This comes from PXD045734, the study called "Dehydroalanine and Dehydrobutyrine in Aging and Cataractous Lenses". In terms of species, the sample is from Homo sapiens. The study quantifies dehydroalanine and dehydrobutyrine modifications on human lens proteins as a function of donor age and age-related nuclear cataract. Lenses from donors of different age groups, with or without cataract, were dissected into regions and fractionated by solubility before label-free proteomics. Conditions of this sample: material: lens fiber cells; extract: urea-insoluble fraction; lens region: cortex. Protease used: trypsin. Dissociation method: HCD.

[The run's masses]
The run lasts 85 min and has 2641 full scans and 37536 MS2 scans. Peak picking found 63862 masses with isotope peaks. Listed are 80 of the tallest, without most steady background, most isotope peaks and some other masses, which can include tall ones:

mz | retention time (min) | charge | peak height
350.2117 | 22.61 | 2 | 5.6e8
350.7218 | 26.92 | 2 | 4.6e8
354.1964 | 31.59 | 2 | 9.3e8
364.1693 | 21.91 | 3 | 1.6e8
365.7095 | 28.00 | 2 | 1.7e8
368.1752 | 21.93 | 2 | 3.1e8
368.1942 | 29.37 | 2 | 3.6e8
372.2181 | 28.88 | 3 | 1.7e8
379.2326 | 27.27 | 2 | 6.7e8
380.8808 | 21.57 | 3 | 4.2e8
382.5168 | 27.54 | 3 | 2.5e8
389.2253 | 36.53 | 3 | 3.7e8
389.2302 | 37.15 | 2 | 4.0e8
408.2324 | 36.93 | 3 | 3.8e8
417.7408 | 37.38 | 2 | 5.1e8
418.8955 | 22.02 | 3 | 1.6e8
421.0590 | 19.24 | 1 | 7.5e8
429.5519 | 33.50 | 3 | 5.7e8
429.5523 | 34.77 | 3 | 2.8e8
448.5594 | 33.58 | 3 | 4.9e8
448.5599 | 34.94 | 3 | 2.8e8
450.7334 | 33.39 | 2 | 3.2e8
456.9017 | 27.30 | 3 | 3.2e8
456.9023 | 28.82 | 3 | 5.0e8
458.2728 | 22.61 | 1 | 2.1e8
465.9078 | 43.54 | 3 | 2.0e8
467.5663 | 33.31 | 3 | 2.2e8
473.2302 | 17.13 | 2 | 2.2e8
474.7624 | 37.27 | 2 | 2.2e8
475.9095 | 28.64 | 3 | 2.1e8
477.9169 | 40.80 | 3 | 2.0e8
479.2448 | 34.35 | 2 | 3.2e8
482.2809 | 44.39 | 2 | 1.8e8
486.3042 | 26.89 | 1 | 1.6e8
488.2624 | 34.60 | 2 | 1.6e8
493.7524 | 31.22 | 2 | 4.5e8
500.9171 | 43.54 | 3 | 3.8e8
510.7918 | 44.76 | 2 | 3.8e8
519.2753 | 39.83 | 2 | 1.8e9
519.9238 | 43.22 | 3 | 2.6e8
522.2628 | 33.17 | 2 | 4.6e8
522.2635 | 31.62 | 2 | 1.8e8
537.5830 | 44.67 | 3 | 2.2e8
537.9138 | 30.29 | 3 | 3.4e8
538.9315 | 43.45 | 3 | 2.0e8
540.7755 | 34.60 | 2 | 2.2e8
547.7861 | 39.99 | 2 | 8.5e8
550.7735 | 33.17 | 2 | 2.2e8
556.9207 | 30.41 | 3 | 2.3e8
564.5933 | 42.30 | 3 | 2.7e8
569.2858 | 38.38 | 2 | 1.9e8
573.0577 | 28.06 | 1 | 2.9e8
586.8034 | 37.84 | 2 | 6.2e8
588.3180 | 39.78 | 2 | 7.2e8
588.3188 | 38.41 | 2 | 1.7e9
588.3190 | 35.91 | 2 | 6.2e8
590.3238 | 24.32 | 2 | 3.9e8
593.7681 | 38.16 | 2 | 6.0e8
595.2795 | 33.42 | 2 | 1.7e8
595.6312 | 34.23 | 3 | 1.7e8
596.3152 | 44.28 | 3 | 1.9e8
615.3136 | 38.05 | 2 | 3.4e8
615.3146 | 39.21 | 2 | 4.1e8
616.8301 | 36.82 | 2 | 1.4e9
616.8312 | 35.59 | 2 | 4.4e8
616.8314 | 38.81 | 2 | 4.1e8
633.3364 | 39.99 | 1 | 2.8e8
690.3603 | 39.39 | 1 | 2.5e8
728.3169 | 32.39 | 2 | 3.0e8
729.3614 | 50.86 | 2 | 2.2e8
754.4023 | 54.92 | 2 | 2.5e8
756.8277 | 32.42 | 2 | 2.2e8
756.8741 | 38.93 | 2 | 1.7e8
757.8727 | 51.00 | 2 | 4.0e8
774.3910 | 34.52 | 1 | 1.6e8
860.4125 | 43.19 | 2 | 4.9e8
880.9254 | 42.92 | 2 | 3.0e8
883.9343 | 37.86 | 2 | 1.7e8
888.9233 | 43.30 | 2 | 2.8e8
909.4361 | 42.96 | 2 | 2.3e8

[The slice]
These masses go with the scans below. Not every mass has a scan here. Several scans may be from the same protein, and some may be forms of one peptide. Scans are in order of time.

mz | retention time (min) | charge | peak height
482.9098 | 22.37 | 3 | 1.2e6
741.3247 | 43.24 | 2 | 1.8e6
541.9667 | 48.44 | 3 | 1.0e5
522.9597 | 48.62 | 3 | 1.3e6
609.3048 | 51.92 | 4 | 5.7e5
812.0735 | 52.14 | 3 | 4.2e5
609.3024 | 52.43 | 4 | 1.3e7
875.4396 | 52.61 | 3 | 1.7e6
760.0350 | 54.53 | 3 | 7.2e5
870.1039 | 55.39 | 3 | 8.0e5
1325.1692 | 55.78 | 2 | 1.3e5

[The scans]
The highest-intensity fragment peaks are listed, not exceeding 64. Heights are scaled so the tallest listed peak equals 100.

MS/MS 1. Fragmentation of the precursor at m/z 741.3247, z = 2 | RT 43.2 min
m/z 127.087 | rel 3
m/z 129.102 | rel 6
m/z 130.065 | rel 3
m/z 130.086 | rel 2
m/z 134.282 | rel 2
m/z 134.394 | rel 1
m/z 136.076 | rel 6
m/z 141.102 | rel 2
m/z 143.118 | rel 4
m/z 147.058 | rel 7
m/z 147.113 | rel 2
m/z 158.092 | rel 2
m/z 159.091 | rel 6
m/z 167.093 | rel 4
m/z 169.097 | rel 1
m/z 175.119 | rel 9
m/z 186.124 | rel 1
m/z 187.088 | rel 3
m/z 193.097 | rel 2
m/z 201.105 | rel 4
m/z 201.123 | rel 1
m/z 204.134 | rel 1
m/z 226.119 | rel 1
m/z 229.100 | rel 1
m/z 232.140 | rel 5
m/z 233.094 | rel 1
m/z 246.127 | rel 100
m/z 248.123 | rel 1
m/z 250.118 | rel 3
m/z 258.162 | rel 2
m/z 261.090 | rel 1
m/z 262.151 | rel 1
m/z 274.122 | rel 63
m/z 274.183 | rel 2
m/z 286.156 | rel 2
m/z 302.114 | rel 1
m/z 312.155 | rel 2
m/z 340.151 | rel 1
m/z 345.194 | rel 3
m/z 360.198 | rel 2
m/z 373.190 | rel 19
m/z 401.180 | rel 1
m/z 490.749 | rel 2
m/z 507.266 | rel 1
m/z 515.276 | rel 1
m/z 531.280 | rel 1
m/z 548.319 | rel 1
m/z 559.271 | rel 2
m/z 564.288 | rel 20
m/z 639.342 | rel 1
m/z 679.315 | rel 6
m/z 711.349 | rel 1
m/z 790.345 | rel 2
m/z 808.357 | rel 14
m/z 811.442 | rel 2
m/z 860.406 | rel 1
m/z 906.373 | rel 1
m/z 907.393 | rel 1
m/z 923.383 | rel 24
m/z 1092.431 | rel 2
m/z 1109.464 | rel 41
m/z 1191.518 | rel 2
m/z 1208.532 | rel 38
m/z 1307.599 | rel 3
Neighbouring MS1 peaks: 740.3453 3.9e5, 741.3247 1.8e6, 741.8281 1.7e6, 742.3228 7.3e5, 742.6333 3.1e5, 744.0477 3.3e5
Candidate sequences:
#1 (carb)-MVVWDEDGFQGR - 85%
Marked peaks: 175.119 = y1 | 232.140 = y2 | 360.198 = y3 | 507.266 = y4 | 564.288 = y5 | 679.315 = y6 | 808.357 = y7 | 923.383 = y8 | 1109.464 = y9 | 1208.532 = y10 | 1307.599 = y11 | 274.122 = b2 | 373.190 = b3 | 559.271 = b4 | 158.092 = y1-17 | 790.345 = y7-18 | 1092.431 = y9-17 | 147.058 = a1 | 246.127 = a2 | 345.194 = a3 | 258.162 = int(VW-28) | 286.156 = int(VW) | 302.114 = int(WD) | 401.180 = int(VWD) | 159.091 = immonium W

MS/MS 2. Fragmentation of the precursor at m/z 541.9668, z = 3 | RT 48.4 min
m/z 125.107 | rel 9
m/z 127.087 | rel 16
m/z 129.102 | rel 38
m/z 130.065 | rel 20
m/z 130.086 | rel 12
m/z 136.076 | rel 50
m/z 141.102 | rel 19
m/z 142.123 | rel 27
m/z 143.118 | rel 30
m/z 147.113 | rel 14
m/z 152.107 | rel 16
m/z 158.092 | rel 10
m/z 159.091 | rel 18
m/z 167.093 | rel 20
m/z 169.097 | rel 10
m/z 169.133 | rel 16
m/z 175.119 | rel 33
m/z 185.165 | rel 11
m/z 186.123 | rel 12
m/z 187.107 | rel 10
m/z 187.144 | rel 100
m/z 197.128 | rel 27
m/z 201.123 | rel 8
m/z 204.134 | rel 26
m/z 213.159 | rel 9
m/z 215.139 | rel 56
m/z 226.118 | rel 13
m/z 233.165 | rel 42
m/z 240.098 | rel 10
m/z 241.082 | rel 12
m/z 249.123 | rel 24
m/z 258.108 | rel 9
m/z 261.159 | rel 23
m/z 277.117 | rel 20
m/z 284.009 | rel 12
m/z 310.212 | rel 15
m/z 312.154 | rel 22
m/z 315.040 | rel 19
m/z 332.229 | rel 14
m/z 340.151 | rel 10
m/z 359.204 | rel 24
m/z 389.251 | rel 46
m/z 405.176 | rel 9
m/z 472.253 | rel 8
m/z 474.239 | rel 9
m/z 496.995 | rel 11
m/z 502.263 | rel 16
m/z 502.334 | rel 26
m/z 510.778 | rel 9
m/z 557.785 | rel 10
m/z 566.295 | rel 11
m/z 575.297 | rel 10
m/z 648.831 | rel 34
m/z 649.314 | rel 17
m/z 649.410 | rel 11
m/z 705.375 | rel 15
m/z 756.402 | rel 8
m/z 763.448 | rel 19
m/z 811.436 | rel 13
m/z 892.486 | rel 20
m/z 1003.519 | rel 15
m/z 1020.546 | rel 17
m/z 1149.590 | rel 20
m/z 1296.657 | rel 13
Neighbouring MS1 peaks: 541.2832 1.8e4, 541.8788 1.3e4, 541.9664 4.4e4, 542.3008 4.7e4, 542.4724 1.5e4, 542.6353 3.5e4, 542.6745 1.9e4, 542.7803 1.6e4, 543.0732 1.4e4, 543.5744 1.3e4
Candidate sequences:
#1 LTIFEQENFLGK(cam)K - 70%
Marked peaks: 147.113 = y1 | 332.229 = y2 | 389.251 = y3 | 502.334 = y4 | 763.448 = y6 | 892.486 = y7 | 1020.546 = y8 | 510.778 = y8(2+) | 1149.590 = y9 | 575.297 = y9(2+) | 1296.657 = y10 | 648.831 = y10(2+) | 705.375 = y11(2+) | 215.139 = b2 | 129.102 = y1-18 | 130.086 = y1-17 | 1003.519 = y8-17 | 502.263 = y8-17(2+) | 566.295 = y9-18(2+) | 197.128 = b2-18 | 310.212 = b3-18 | 187.144 = a2 | 233.165 = int(IF-28) | 240.098 = int(EQ-18) | 249.123 = int(FE-28) | 258.108 = int(EQ) | 261.159 = int(IF) | 277.117 = int(FE) | 405.176 = int(FEQ)

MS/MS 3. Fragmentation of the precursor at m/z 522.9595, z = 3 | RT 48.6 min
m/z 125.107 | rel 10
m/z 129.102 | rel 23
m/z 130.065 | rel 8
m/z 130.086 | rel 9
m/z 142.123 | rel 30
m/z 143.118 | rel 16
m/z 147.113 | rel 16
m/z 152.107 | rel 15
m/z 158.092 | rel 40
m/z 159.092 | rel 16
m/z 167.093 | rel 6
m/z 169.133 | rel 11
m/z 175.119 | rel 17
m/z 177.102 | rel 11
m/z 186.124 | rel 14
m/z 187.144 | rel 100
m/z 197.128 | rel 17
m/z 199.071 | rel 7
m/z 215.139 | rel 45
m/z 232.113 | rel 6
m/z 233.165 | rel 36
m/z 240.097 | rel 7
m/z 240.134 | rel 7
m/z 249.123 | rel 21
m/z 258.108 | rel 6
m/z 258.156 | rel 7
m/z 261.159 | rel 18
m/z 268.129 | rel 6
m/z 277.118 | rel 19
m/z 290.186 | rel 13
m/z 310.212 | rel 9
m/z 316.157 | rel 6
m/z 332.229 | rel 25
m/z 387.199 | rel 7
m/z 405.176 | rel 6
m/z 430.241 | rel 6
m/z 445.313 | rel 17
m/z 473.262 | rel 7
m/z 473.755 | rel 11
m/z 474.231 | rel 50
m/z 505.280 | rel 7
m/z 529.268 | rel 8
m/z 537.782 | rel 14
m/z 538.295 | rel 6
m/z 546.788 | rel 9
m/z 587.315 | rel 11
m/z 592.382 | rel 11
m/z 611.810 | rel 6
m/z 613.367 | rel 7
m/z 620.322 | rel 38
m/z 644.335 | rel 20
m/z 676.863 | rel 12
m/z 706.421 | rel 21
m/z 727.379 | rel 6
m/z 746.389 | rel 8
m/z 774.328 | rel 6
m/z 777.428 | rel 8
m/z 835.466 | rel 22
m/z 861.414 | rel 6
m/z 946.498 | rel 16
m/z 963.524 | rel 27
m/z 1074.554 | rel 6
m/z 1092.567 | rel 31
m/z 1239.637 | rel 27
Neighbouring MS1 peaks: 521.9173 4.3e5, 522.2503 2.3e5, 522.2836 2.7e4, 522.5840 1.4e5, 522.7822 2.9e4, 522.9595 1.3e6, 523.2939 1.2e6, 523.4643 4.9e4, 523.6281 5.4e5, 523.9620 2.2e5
Candidate sequences:
#1 LTIFEQENFLGKK - 99%
Marked peaks: 147.113 = y1 | 332.229 = y3 | 445.313 = y4 | 592.382 = y5 | 706.421 = y6 | 835.466 = y7 | 963.524 = y8 | 1092.567 = y9 | 546.788 = y9(2+) | 1239.637 = y10 | 620.322 = y10(2+) | 676.863 = y11(2+) | 215.139 = b2 | 129.102 = y1-18 | 130.086 = y1-17 | 946.498 = y8-17 | 473.262 = y8-18(2+) | 473.755 = y8-17(2+) | 1074.554 = y9-18 | 537.782 = y9-18(2+) | 611.810 = y10-17(2+) | 197.128 = b2-18 | 310.212 = b3-18 | 187.144 = a2 | 186.124 = int(GK) | 233.165 = int(IF-28) | 240.097 = int(EQ-18) | 249.123 = int(FE-28) | 258.108 = int(EQ) | 261.159 = int(IF) | 277.118 = int(FE) | 405.176 = int(FEQ)

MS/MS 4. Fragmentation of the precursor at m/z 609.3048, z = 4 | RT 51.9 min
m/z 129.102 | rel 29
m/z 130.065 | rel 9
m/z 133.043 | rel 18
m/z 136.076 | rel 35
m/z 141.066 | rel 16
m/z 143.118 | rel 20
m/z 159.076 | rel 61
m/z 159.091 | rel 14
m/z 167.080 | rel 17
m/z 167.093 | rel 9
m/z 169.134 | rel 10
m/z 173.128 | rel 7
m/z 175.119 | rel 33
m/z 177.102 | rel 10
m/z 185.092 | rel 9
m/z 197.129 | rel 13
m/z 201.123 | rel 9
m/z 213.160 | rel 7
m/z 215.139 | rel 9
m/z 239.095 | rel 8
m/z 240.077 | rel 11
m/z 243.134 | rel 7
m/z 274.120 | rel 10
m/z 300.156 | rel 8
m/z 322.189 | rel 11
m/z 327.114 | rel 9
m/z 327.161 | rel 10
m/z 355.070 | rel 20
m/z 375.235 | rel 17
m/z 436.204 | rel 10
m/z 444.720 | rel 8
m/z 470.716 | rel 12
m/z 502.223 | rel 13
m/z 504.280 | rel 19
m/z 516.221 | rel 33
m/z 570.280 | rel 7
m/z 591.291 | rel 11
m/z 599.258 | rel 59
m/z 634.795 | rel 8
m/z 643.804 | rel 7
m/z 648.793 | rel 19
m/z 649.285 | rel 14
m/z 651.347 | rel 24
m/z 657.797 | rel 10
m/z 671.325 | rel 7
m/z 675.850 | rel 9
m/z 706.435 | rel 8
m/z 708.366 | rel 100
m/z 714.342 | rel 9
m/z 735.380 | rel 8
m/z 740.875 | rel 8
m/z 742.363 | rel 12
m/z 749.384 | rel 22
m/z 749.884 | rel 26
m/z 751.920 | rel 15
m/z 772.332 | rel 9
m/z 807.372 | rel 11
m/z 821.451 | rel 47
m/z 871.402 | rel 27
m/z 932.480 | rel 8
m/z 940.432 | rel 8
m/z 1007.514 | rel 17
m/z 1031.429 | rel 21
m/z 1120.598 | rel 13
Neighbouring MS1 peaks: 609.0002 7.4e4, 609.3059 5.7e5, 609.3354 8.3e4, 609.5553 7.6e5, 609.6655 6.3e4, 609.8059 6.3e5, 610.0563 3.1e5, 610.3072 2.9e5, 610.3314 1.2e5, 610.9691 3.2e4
Candidate sequences:
#1 RHEFTAEC(cam)PSVLE(cam)LGFETVR - 90%
Marked peaks: 175.119 = y1 | 375.235 = y3 | 504.280 = y4 | 651.347 = y5 | 708.366 = y6 | 821.451 = y7 | 1007.514 = y8 | 1120.598 = y9 | 570.280 = b4 | 671.325 = b5 | 742.363 = b6 | 871.402 = b7 | 436.204 = b7(2+) | 1031.429 = b8 | 516.221 = b8(2+) | 657.797 = b11(2+) | 714.342 = b12(2+) | 807.372 = b13(2+) | 327.161 = b5-18(2+) | 599.258 = b10-18(2+) | 648.793 = b11-18(2+) | 649.285 = b11-17(2+) | 167.080 = int(PS-18) | 173.128 = int(TV-28) | 185.092 = int(PS) | 201.123 = int(TV) | 213.160 = int(VL) | 300.156 = int(LE(cam)) | 133.043 = immonium C(cam)

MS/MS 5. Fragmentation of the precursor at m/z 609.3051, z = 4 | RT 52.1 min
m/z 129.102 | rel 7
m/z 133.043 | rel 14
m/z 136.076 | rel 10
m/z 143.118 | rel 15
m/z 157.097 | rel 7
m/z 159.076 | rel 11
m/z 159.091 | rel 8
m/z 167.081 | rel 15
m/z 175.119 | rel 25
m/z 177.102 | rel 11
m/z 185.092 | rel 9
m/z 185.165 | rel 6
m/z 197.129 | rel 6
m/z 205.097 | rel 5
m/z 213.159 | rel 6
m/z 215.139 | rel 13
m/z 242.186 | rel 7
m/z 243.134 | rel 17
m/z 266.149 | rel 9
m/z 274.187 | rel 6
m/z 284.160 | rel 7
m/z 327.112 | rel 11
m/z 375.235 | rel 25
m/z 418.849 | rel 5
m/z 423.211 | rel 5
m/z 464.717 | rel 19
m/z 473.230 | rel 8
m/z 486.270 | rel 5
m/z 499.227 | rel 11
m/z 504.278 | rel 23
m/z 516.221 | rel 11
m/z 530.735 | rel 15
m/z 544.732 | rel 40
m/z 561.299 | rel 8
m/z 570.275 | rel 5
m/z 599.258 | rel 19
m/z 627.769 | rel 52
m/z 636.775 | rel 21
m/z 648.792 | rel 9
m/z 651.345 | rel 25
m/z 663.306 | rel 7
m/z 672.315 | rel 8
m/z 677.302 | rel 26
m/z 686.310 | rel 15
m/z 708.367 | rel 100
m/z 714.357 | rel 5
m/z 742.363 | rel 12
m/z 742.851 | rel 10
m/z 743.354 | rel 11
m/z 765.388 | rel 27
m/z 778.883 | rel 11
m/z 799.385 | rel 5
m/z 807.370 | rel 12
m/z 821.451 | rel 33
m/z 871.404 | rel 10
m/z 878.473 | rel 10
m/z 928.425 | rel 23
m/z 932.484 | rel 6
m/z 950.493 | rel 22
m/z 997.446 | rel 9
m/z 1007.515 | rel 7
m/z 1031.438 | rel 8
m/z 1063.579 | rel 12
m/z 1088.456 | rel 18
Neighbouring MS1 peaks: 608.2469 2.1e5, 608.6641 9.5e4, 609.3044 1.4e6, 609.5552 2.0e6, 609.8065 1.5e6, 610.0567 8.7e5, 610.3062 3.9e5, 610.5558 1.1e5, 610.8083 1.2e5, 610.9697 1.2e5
The same precursor as scan 4 and at about the same time. A modification may sit on another residue here, which would move the fragments between the two sites. Shared peaks include that scan's b6, b13(2+), y1, y3, y4, y5, y6 and y7.
Candidate sequences:
#1 RHEFTAE(cam)C(cam)PSVLELGFETVR - 65%
Marked peaks: 175.119 = y1 | 274.187 = y2 | 375.235 = y3 | 504.278 = y4 | 651.345 = y5 | 708.367 = y6 | 821.451 = y7 | 950.493 = y8 | 1063.579 = y9 | 423.211 = b3 | 570.275 = b4 | 742.363 = b6 | 928.425 = b7 | 464.717 = b7(2+) | 1088.456 = b8 | 544.732 = b8(2+) | 636.775 = b10(2+) | 686.310 = b11(2+) | 742.851 = b12(2+) | 807.370 = b13(2+) | 486.270 = y4-18 | 932.484 = y8-18 | 627.769 = b10-18(2+) | 677.302 = b11-18(2+) | 157.097 = int(PS-28) | 167.081 = int(PS-18) | 177.102 = int(GF-28) | 185.092 = int(PS) | 185.165 = int(VL-28) | 205.097 = int(GF) | 213.159 = int(VL) | 215.139 = int(LE-28) | 243.134 = int(LE) | 266.149 = int(PSV-18) | 284.160 = int(PSV) | 133.043 = immonium C(cam) | 743.354 = b12(2+) iso1

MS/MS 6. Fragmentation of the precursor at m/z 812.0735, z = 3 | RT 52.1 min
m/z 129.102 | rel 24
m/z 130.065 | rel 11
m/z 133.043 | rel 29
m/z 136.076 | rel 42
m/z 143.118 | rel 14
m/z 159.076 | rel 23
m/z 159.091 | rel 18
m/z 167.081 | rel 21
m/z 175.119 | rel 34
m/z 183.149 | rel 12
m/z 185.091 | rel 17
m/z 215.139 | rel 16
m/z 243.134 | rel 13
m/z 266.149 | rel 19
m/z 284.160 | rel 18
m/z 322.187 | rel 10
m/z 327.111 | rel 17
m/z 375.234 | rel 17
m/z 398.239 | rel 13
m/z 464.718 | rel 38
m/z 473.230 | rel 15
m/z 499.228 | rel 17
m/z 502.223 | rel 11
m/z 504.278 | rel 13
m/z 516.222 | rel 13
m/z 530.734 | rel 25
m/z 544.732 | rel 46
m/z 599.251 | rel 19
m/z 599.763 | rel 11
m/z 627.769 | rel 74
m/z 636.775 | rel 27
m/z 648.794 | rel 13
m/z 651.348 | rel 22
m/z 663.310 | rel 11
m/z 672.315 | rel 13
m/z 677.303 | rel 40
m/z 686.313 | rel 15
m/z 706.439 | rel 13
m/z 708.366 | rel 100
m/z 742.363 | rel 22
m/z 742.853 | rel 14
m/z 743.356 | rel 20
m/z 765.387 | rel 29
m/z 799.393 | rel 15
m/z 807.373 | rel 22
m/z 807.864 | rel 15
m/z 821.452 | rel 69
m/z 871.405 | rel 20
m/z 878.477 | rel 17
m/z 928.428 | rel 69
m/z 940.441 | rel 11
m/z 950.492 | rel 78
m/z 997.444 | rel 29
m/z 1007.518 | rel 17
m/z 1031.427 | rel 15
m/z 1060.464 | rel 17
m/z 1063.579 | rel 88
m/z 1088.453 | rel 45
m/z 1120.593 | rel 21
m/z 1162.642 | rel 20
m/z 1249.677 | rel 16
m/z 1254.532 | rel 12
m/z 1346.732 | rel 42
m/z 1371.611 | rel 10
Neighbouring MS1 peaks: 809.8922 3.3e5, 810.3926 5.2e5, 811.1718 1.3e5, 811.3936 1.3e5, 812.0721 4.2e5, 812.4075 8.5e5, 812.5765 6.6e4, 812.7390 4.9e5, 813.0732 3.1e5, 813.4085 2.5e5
Candidate sequences:
#1 RHEFTAE(cam)C(cam)PSVLELGFETVR - 30%
#2 RH(cam)EFTAEC(cam)PSVLELGFETVR - 25%
#3 (cam)-RHEFTAEC(cam)PSVLELGFETVR - 10%
#4 RHE(cam)FTAEC(cam)PSVLELGFETVR - 10%
The fragments leave the site open.
Marked peaks, assuming the first: 175.119 = y1 | 375.234 = y3 | 504.278 = y4 | 651.348 = y5 | 708.366 = y6 | 821.452 = y7 | 950.492 = y8 | 1063.579 = y9 | 1162.642 = y10 | 1249.677 = y11 | 1346.732 = y12 | 742.363 = b6 | 928.428 = b7 | 464.718 = b7(2+) | 1088.453 = b8 | 544.732 = b8(2+) | 636.775 = b10(2+) | 1371.611 = b11 | 686.313 = b11(2+) | 742.853 = b12(2+) | 807.373 = b13(2+) | 1254.532 = b10-18 | 627.769 = b10-18(2+) | 677.303 = b11-18(2+) | 1060.464 = a8 | 167.081 = int(PS-18) | 185.091 = int(PS) | 215.139 = int(LE-28) | 243.134 = int(LE) | 266.149 = int(PSV-18) | 284.160 = int(PSV) | 133.043 = immonium C(cam) | 743.356 = b12(2+) iso1

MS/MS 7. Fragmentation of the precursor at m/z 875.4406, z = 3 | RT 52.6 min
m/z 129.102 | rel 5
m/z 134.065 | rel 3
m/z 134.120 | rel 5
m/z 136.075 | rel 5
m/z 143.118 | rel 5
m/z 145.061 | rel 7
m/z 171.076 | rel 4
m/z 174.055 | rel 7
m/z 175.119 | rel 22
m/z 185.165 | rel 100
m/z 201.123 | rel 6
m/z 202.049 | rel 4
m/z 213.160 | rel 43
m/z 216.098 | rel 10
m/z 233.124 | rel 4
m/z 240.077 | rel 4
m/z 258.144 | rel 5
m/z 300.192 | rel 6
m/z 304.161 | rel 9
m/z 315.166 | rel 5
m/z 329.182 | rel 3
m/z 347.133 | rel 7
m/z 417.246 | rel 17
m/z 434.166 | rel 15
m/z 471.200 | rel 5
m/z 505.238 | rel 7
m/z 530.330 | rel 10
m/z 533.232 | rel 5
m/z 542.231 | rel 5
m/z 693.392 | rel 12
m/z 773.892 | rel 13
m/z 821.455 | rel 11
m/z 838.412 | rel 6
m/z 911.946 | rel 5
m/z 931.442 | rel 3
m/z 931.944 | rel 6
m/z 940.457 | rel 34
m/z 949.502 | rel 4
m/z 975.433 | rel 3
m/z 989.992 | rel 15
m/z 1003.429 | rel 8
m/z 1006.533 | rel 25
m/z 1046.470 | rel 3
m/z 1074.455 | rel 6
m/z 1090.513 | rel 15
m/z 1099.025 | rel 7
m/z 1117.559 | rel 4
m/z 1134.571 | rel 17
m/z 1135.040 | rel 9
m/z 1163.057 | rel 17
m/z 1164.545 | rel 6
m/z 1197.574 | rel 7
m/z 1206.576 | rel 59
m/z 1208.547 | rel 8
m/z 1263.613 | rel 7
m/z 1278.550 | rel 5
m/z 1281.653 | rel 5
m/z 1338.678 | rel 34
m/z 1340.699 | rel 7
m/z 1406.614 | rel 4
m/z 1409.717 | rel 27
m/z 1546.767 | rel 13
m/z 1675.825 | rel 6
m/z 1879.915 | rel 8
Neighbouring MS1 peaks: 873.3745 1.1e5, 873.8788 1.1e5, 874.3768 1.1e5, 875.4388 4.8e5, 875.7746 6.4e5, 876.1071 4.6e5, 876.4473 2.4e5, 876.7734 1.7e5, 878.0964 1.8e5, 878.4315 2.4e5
Candidate sequences:
#1 VLSGAW(diox)VGFEHAGFQGQQYILER - 90%
Marked peaks: 175.119 = y1 | 304.161 = y2 | 417.246 = y3 | 530.330 = y4 | 693.392 = y5 | 821.455 = y6 | 949.502 = y7 | 1006.533 = y8 | 1281.653 = y10 | 1338.678 = y11 | 1409.717 = y12 | 1546.767 = y13 | 773.892 = y13(2+) | 1675.825 = y14 | 911.946 = y15(2+) | 1879.915 = y16 | 940.457 = y16(2+) | 989.992 = y17(2+) | 1099.025 = y18(2+) | 1163.057 = y20(2+) | 1206.576 = y21(2+) | 213.160 = b2 | 300.192 = b3 | 1117.559 = y9-17 | 931.944 = y16-17(2+) | 1090.513 = y18-17(2+) | 1197.574 = b11-18 | 185.165 = a2 | 145.061 = int(SG) | 201.123 = int(LS) | 216.098 = int(SGA) | 258.144 = int(LSG) | 329.182 = int(LSGA) | 347.133 = int(GAW(diox)) | 434.166 = int(SGAW(diox)) | 471.200 = int(GFEH) | 136.075 = immonium Y

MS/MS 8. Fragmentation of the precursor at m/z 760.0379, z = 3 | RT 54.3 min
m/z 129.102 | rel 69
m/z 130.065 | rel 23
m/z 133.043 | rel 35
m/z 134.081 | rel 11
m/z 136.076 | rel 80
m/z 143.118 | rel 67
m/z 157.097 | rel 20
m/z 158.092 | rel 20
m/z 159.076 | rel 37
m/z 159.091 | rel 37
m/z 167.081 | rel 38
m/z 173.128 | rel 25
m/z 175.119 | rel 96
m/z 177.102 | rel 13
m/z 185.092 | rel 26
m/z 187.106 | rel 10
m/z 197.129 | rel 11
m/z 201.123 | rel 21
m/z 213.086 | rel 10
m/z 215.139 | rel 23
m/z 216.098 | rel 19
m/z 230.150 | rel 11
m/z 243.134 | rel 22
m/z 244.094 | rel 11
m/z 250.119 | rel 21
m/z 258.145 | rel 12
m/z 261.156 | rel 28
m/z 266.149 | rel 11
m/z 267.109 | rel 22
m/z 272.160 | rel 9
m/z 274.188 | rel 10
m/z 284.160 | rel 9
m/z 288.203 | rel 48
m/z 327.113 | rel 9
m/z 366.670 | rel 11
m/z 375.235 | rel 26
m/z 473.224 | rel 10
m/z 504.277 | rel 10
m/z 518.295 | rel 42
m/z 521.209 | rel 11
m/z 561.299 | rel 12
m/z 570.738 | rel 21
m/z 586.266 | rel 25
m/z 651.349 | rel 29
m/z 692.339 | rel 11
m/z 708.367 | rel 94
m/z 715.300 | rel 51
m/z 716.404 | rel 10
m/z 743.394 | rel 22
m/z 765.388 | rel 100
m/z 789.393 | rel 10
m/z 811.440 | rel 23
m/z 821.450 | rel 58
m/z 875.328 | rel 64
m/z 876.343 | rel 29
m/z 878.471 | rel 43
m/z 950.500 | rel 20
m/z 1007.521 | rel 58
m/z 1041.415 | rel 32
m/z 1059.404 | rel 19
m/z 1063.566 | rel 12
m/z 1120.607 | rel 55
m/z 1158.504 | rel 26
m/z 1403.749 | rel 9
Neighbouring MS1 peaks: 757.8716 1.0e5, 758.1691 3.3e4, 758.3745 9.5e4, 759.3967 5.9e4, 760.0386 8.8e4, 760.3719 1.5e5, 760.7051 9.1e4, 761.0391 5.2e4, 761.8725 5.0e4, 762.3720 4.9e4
Relative to scan 4, this peptide measures about 156.10 Da lighter. Recurring here: that scan's y1, y3, y8 and y9. Shifted by that mass: that scan's b6 to 586.266 (b5 here), b7 to 715.300 (b6 here), b8 to 875.328 (b7 here).
Candidate sequences:
#1 HEFTAEC(cam)PSVLELGFE(cam)TVR - 60%
#2 HEFTAEC(cam)PSVLE(cam)LGFETVR - 15%
The fragments leave the site open.
Marked peaks, assuming the first: 175.119 = y1 | 274.188 = y2 | 375.235 = y3 | 561.299 = y4 | 708.367 = y5 | 765.388 = y6 | 878.471 = y7 | 1007.521 = y8 | 1120.607 = y9 | 1403.749 = y12 | 267.109 = b2 | 586.266 = b5 | 715.300 = b6 | 875.328 = b7 | 1059.404 = b9 | 1158.504 = b10 | 158.092 = y1-17 | 1041.415 = b9-18 | 521.209 = b9-18(2+) | 570.738 = b10-18(2+) | 157.097 = int(PS-28) | 167.081 = int(PS-18) | 173.128 = int(TV-28) | 185.092 = int(PS) | 187.106 = int(SV) | 201.123 = int(TV) | 215.139 = int(LE-28) | 243.134 = int(LE) | 266.149 = int(PSV-18) | 284.160 = int(PSV) | 133.043 = immonium C(cam)

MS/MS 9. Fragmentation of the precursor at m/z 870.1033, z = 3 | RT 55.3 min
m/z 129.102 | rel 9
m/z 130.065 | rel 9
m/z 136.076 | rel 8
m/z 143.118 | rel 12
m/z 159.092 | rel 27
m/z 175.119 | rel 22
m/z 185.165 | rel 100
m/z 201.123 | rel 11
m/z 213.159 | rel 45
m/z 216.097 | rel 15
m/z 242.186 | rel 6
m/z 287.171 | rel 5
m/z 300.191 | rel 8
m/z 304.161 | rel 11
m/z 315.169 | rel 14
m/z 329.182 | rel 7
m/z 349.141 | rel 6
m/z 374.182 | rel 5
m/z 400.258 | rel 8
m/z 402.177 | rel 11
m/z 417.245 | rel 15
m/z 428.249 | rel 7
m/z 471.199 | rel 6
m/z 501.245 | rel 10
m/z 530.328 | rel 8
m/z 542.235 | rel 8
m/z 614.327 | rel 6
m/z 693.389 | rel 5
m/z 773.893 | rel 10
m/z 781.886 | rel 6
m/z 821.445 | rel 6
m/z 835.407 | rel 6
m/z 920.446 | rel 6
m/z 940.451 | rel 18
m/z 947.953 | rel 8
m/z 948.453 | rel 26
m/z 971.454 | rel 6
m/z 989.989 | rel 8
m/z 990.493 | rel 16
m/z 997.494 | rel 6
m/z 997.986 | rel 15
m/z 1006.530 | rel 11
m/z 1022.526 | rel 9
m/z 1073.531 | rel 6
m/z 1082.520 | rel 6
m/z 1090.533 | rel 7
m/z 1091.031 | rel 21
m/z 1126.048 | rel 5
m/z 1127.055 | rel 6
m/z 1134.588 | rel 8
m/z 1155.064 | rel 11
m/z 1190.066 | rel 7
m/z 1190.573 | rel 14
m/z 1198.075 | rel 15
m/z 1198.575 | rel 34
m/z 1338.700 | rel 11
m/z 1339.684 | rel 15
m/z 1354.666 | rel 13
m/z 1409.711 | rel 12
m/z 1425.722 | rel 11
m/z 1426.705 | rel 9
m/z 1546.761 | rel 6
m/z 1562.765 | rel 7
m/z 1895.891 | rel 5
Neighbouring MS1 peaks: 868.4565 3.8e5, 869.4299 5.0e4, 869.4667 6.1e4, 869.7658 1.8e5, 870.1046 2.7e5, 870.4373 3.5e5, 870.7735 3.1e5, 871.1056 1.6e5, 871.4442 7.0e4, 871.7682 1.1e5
Relative to scan 7, the neutral mass is about 16.01 Da lighter. The peaks in common include that scan's y1, y2, y3, y4, y5, y6, y8 and y12. Shifted by that mass, divided by the ion's charge: scan 7's y18(2+) to 1091.031, y20(2+) to 1155.064, y21(2+) to 1198.575.
Candidate sequences:
#1 VLSGAWVGFEH(ox)AGFQGQQYILER - 55%
Marked peaks: 175.119 = y1 | 304.161 = y2 | 417.245 = y3 | 530.328 = y4 | 693.389 = y5 | 821.445 = y6 | 1006.530 = y8 | 1134.588 = y9 | 1409.711 = y12 | 1562.765 = y13 | 781.886 = y13(2+) | 1895.891 = y16 | 948.453 = y16(2+) | 997.986 = y17(2+) | 1091.031 = y18(2+) | 1155.064 = y20(2+) | 1198.575 = y21(2+) | 213.159 = b2 | 300.191 = b3 | 428.249 = b5 | 614.327 = b6 | 1082.520 = y18-17(2+) | 1190.066 = y21-17(2+) | 185.165 = a2 | 400.258 = a5 | 201.123 = int(LS) | 216.097 = int(SGA) | 329.182 = int(LSGA) | 402.177 = int(SGAW) | 136.076 = immonium Y | 159.092 = immonium W | 1190.573 = y21-17(2+) iso1

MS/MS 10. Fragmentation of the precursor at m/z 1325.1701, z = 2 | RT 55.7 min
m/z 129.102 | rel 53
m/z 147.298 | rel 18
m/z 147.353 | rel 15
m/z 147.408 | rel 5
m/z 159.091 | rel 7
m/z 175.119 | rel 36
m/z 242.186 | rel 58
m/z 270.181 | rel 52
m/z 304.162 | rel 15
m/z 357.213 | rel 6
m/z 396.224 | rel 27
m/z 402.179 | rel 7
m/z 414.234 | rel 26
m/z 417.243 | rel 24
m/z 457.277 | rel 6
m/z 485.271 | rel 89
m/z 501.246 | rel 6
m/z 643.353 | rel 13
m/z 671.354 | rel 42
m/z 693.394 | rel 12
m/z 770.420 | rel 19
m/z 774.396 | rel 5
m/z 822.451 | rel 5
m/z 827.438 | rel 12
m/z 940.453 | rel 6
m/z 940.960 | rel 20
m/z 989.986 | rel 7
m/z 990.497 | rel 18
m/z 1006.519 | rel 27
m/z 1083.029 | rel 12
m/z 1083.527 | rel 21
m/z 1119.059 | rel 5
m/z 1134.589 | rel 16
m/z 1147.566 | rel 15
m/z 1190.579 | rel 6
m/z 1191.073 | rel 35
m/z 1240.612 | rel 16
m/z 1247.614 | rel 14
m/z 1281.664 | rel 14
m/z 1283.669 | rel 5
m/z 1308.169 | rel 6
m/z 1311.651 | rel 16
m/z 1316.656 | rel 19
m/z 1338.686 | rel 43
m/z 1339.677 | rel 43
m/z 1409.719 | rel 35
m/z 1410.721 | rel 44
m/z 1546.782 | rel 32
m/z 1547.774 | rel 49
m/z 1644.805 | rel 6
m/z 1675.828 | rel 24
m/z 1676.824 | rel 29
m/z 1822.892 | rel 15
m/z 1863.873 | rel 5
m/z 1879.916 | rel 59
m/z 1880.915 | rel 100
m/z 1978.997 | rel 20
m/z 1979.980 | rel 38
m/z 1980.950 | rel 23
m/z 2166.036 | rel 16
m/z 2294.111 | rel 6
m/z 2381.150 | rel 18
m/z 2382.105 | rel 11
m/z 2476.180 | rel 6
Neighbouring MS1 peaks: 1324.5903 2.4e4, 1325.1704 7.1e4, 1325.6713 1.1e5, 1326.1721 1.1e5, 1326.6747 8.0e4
Relative to scan 7, this peptide measures about 25.03 Da heavier. The peaks in common include scan 7's y10, y11, y12, y13, y14, y16, y16(2+) and y17(2+).
Candidate sequences:
#1 (cam)-VLSGAWVGFEHAGFQGQQYILER - 75%
Marked peaks: 175.119 = y1 | 304.162 = y2 | 417.243 = y3 | 693.394 = y5 | 1006.519 = y8 | 1134.589 = y9 | 1281.664 = y10 | 1338.686 = y11 | 1409.719 = y12 | 1546.782 = y13 | 1675.828 = y14 | 1822.892 = y15 | 1879.916 = y16 | 940.453 = y16(2+) | 1978.997 = y17 | 989.986 = y17(2+) | 1083.029 = y18(2+) | 1190.579 = y21(2+) | 270.181 = b2 | 357.213 = b3 | 414.234 = b4 | 485.271 = b5 | 671.354 = b6 | 770.420 = b7 | 827.438 = b8 | 1240.612 = b11 | 1311.651 = b12 | 2476.180 = y22-17 | 396.224 = b4-18 | 129.102 = a1 | 242.186 = a2 | 457.277 = a5 | 643.353 = a6 | 1316.656 = p-17(2+) | 402.179 = int(SGAW) | 159.091 = immonium W | 1083.527 = y18(2+) iso1 | 1410.721 = y12 iso1 | 1547.774 = y13 iso1 | 1676.824 = y14 iso1 | 1880.915 = y16 iso1

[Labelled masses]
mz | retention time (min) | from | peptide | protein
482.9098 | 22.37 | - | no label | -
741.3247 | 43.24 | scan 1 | (carb)-MVVWDEDGFQGR | CRYBA4
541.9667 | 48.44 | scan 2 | LTIFEQENFLGK(cam)K (uncertain) | CRYBA4, if the peptide is right
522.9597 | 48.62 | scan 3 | LTIFEQENFLGKK | CRYBA4
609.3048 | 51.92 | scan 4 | RHEFTAEC(cam)PSVLE(cam)LGFETVR | CRYBA4
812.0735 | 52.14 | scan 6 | RHEFTAE(cam)C(cam)PSVLELGFETVR (only a guess) | CRYBA4, if the peptide is right
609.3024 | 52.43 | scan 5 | RHEFTAE(cam)C(cam)PSVLELGFETVR (uncertain) | CRYBA4, if the peptide is right
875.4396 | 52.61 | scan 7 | VLSGAW(diox)VGFEHAGFQGQQYILER | CRYBA4
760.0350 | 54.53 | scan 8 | HEFTAEC(cam)PSVLELGFE(cam)TVR (uncertain) | CRYBA4, if the peptide is right
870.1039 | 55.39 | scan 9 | VLSGAWVGFEH(ox)AGFQGQQYILER (uncertain) | CRYBA4, if the peptide is right
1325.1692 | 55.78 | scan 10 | (cam)-VLSGAWVGFEHAGFQGQQYILER (uncertain) | CRYBA4, if the peptide is right

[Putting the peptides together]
- Scans 1, 3, 4 and 7: 4 peptides of Beta-crystallin A4 (CRYBA4, P53673). These scans cover residues 14-45, 49-71 and 107-119 of its 196 residues. Scans 2, 5, 6, 8, 9 and 10 may belong here too.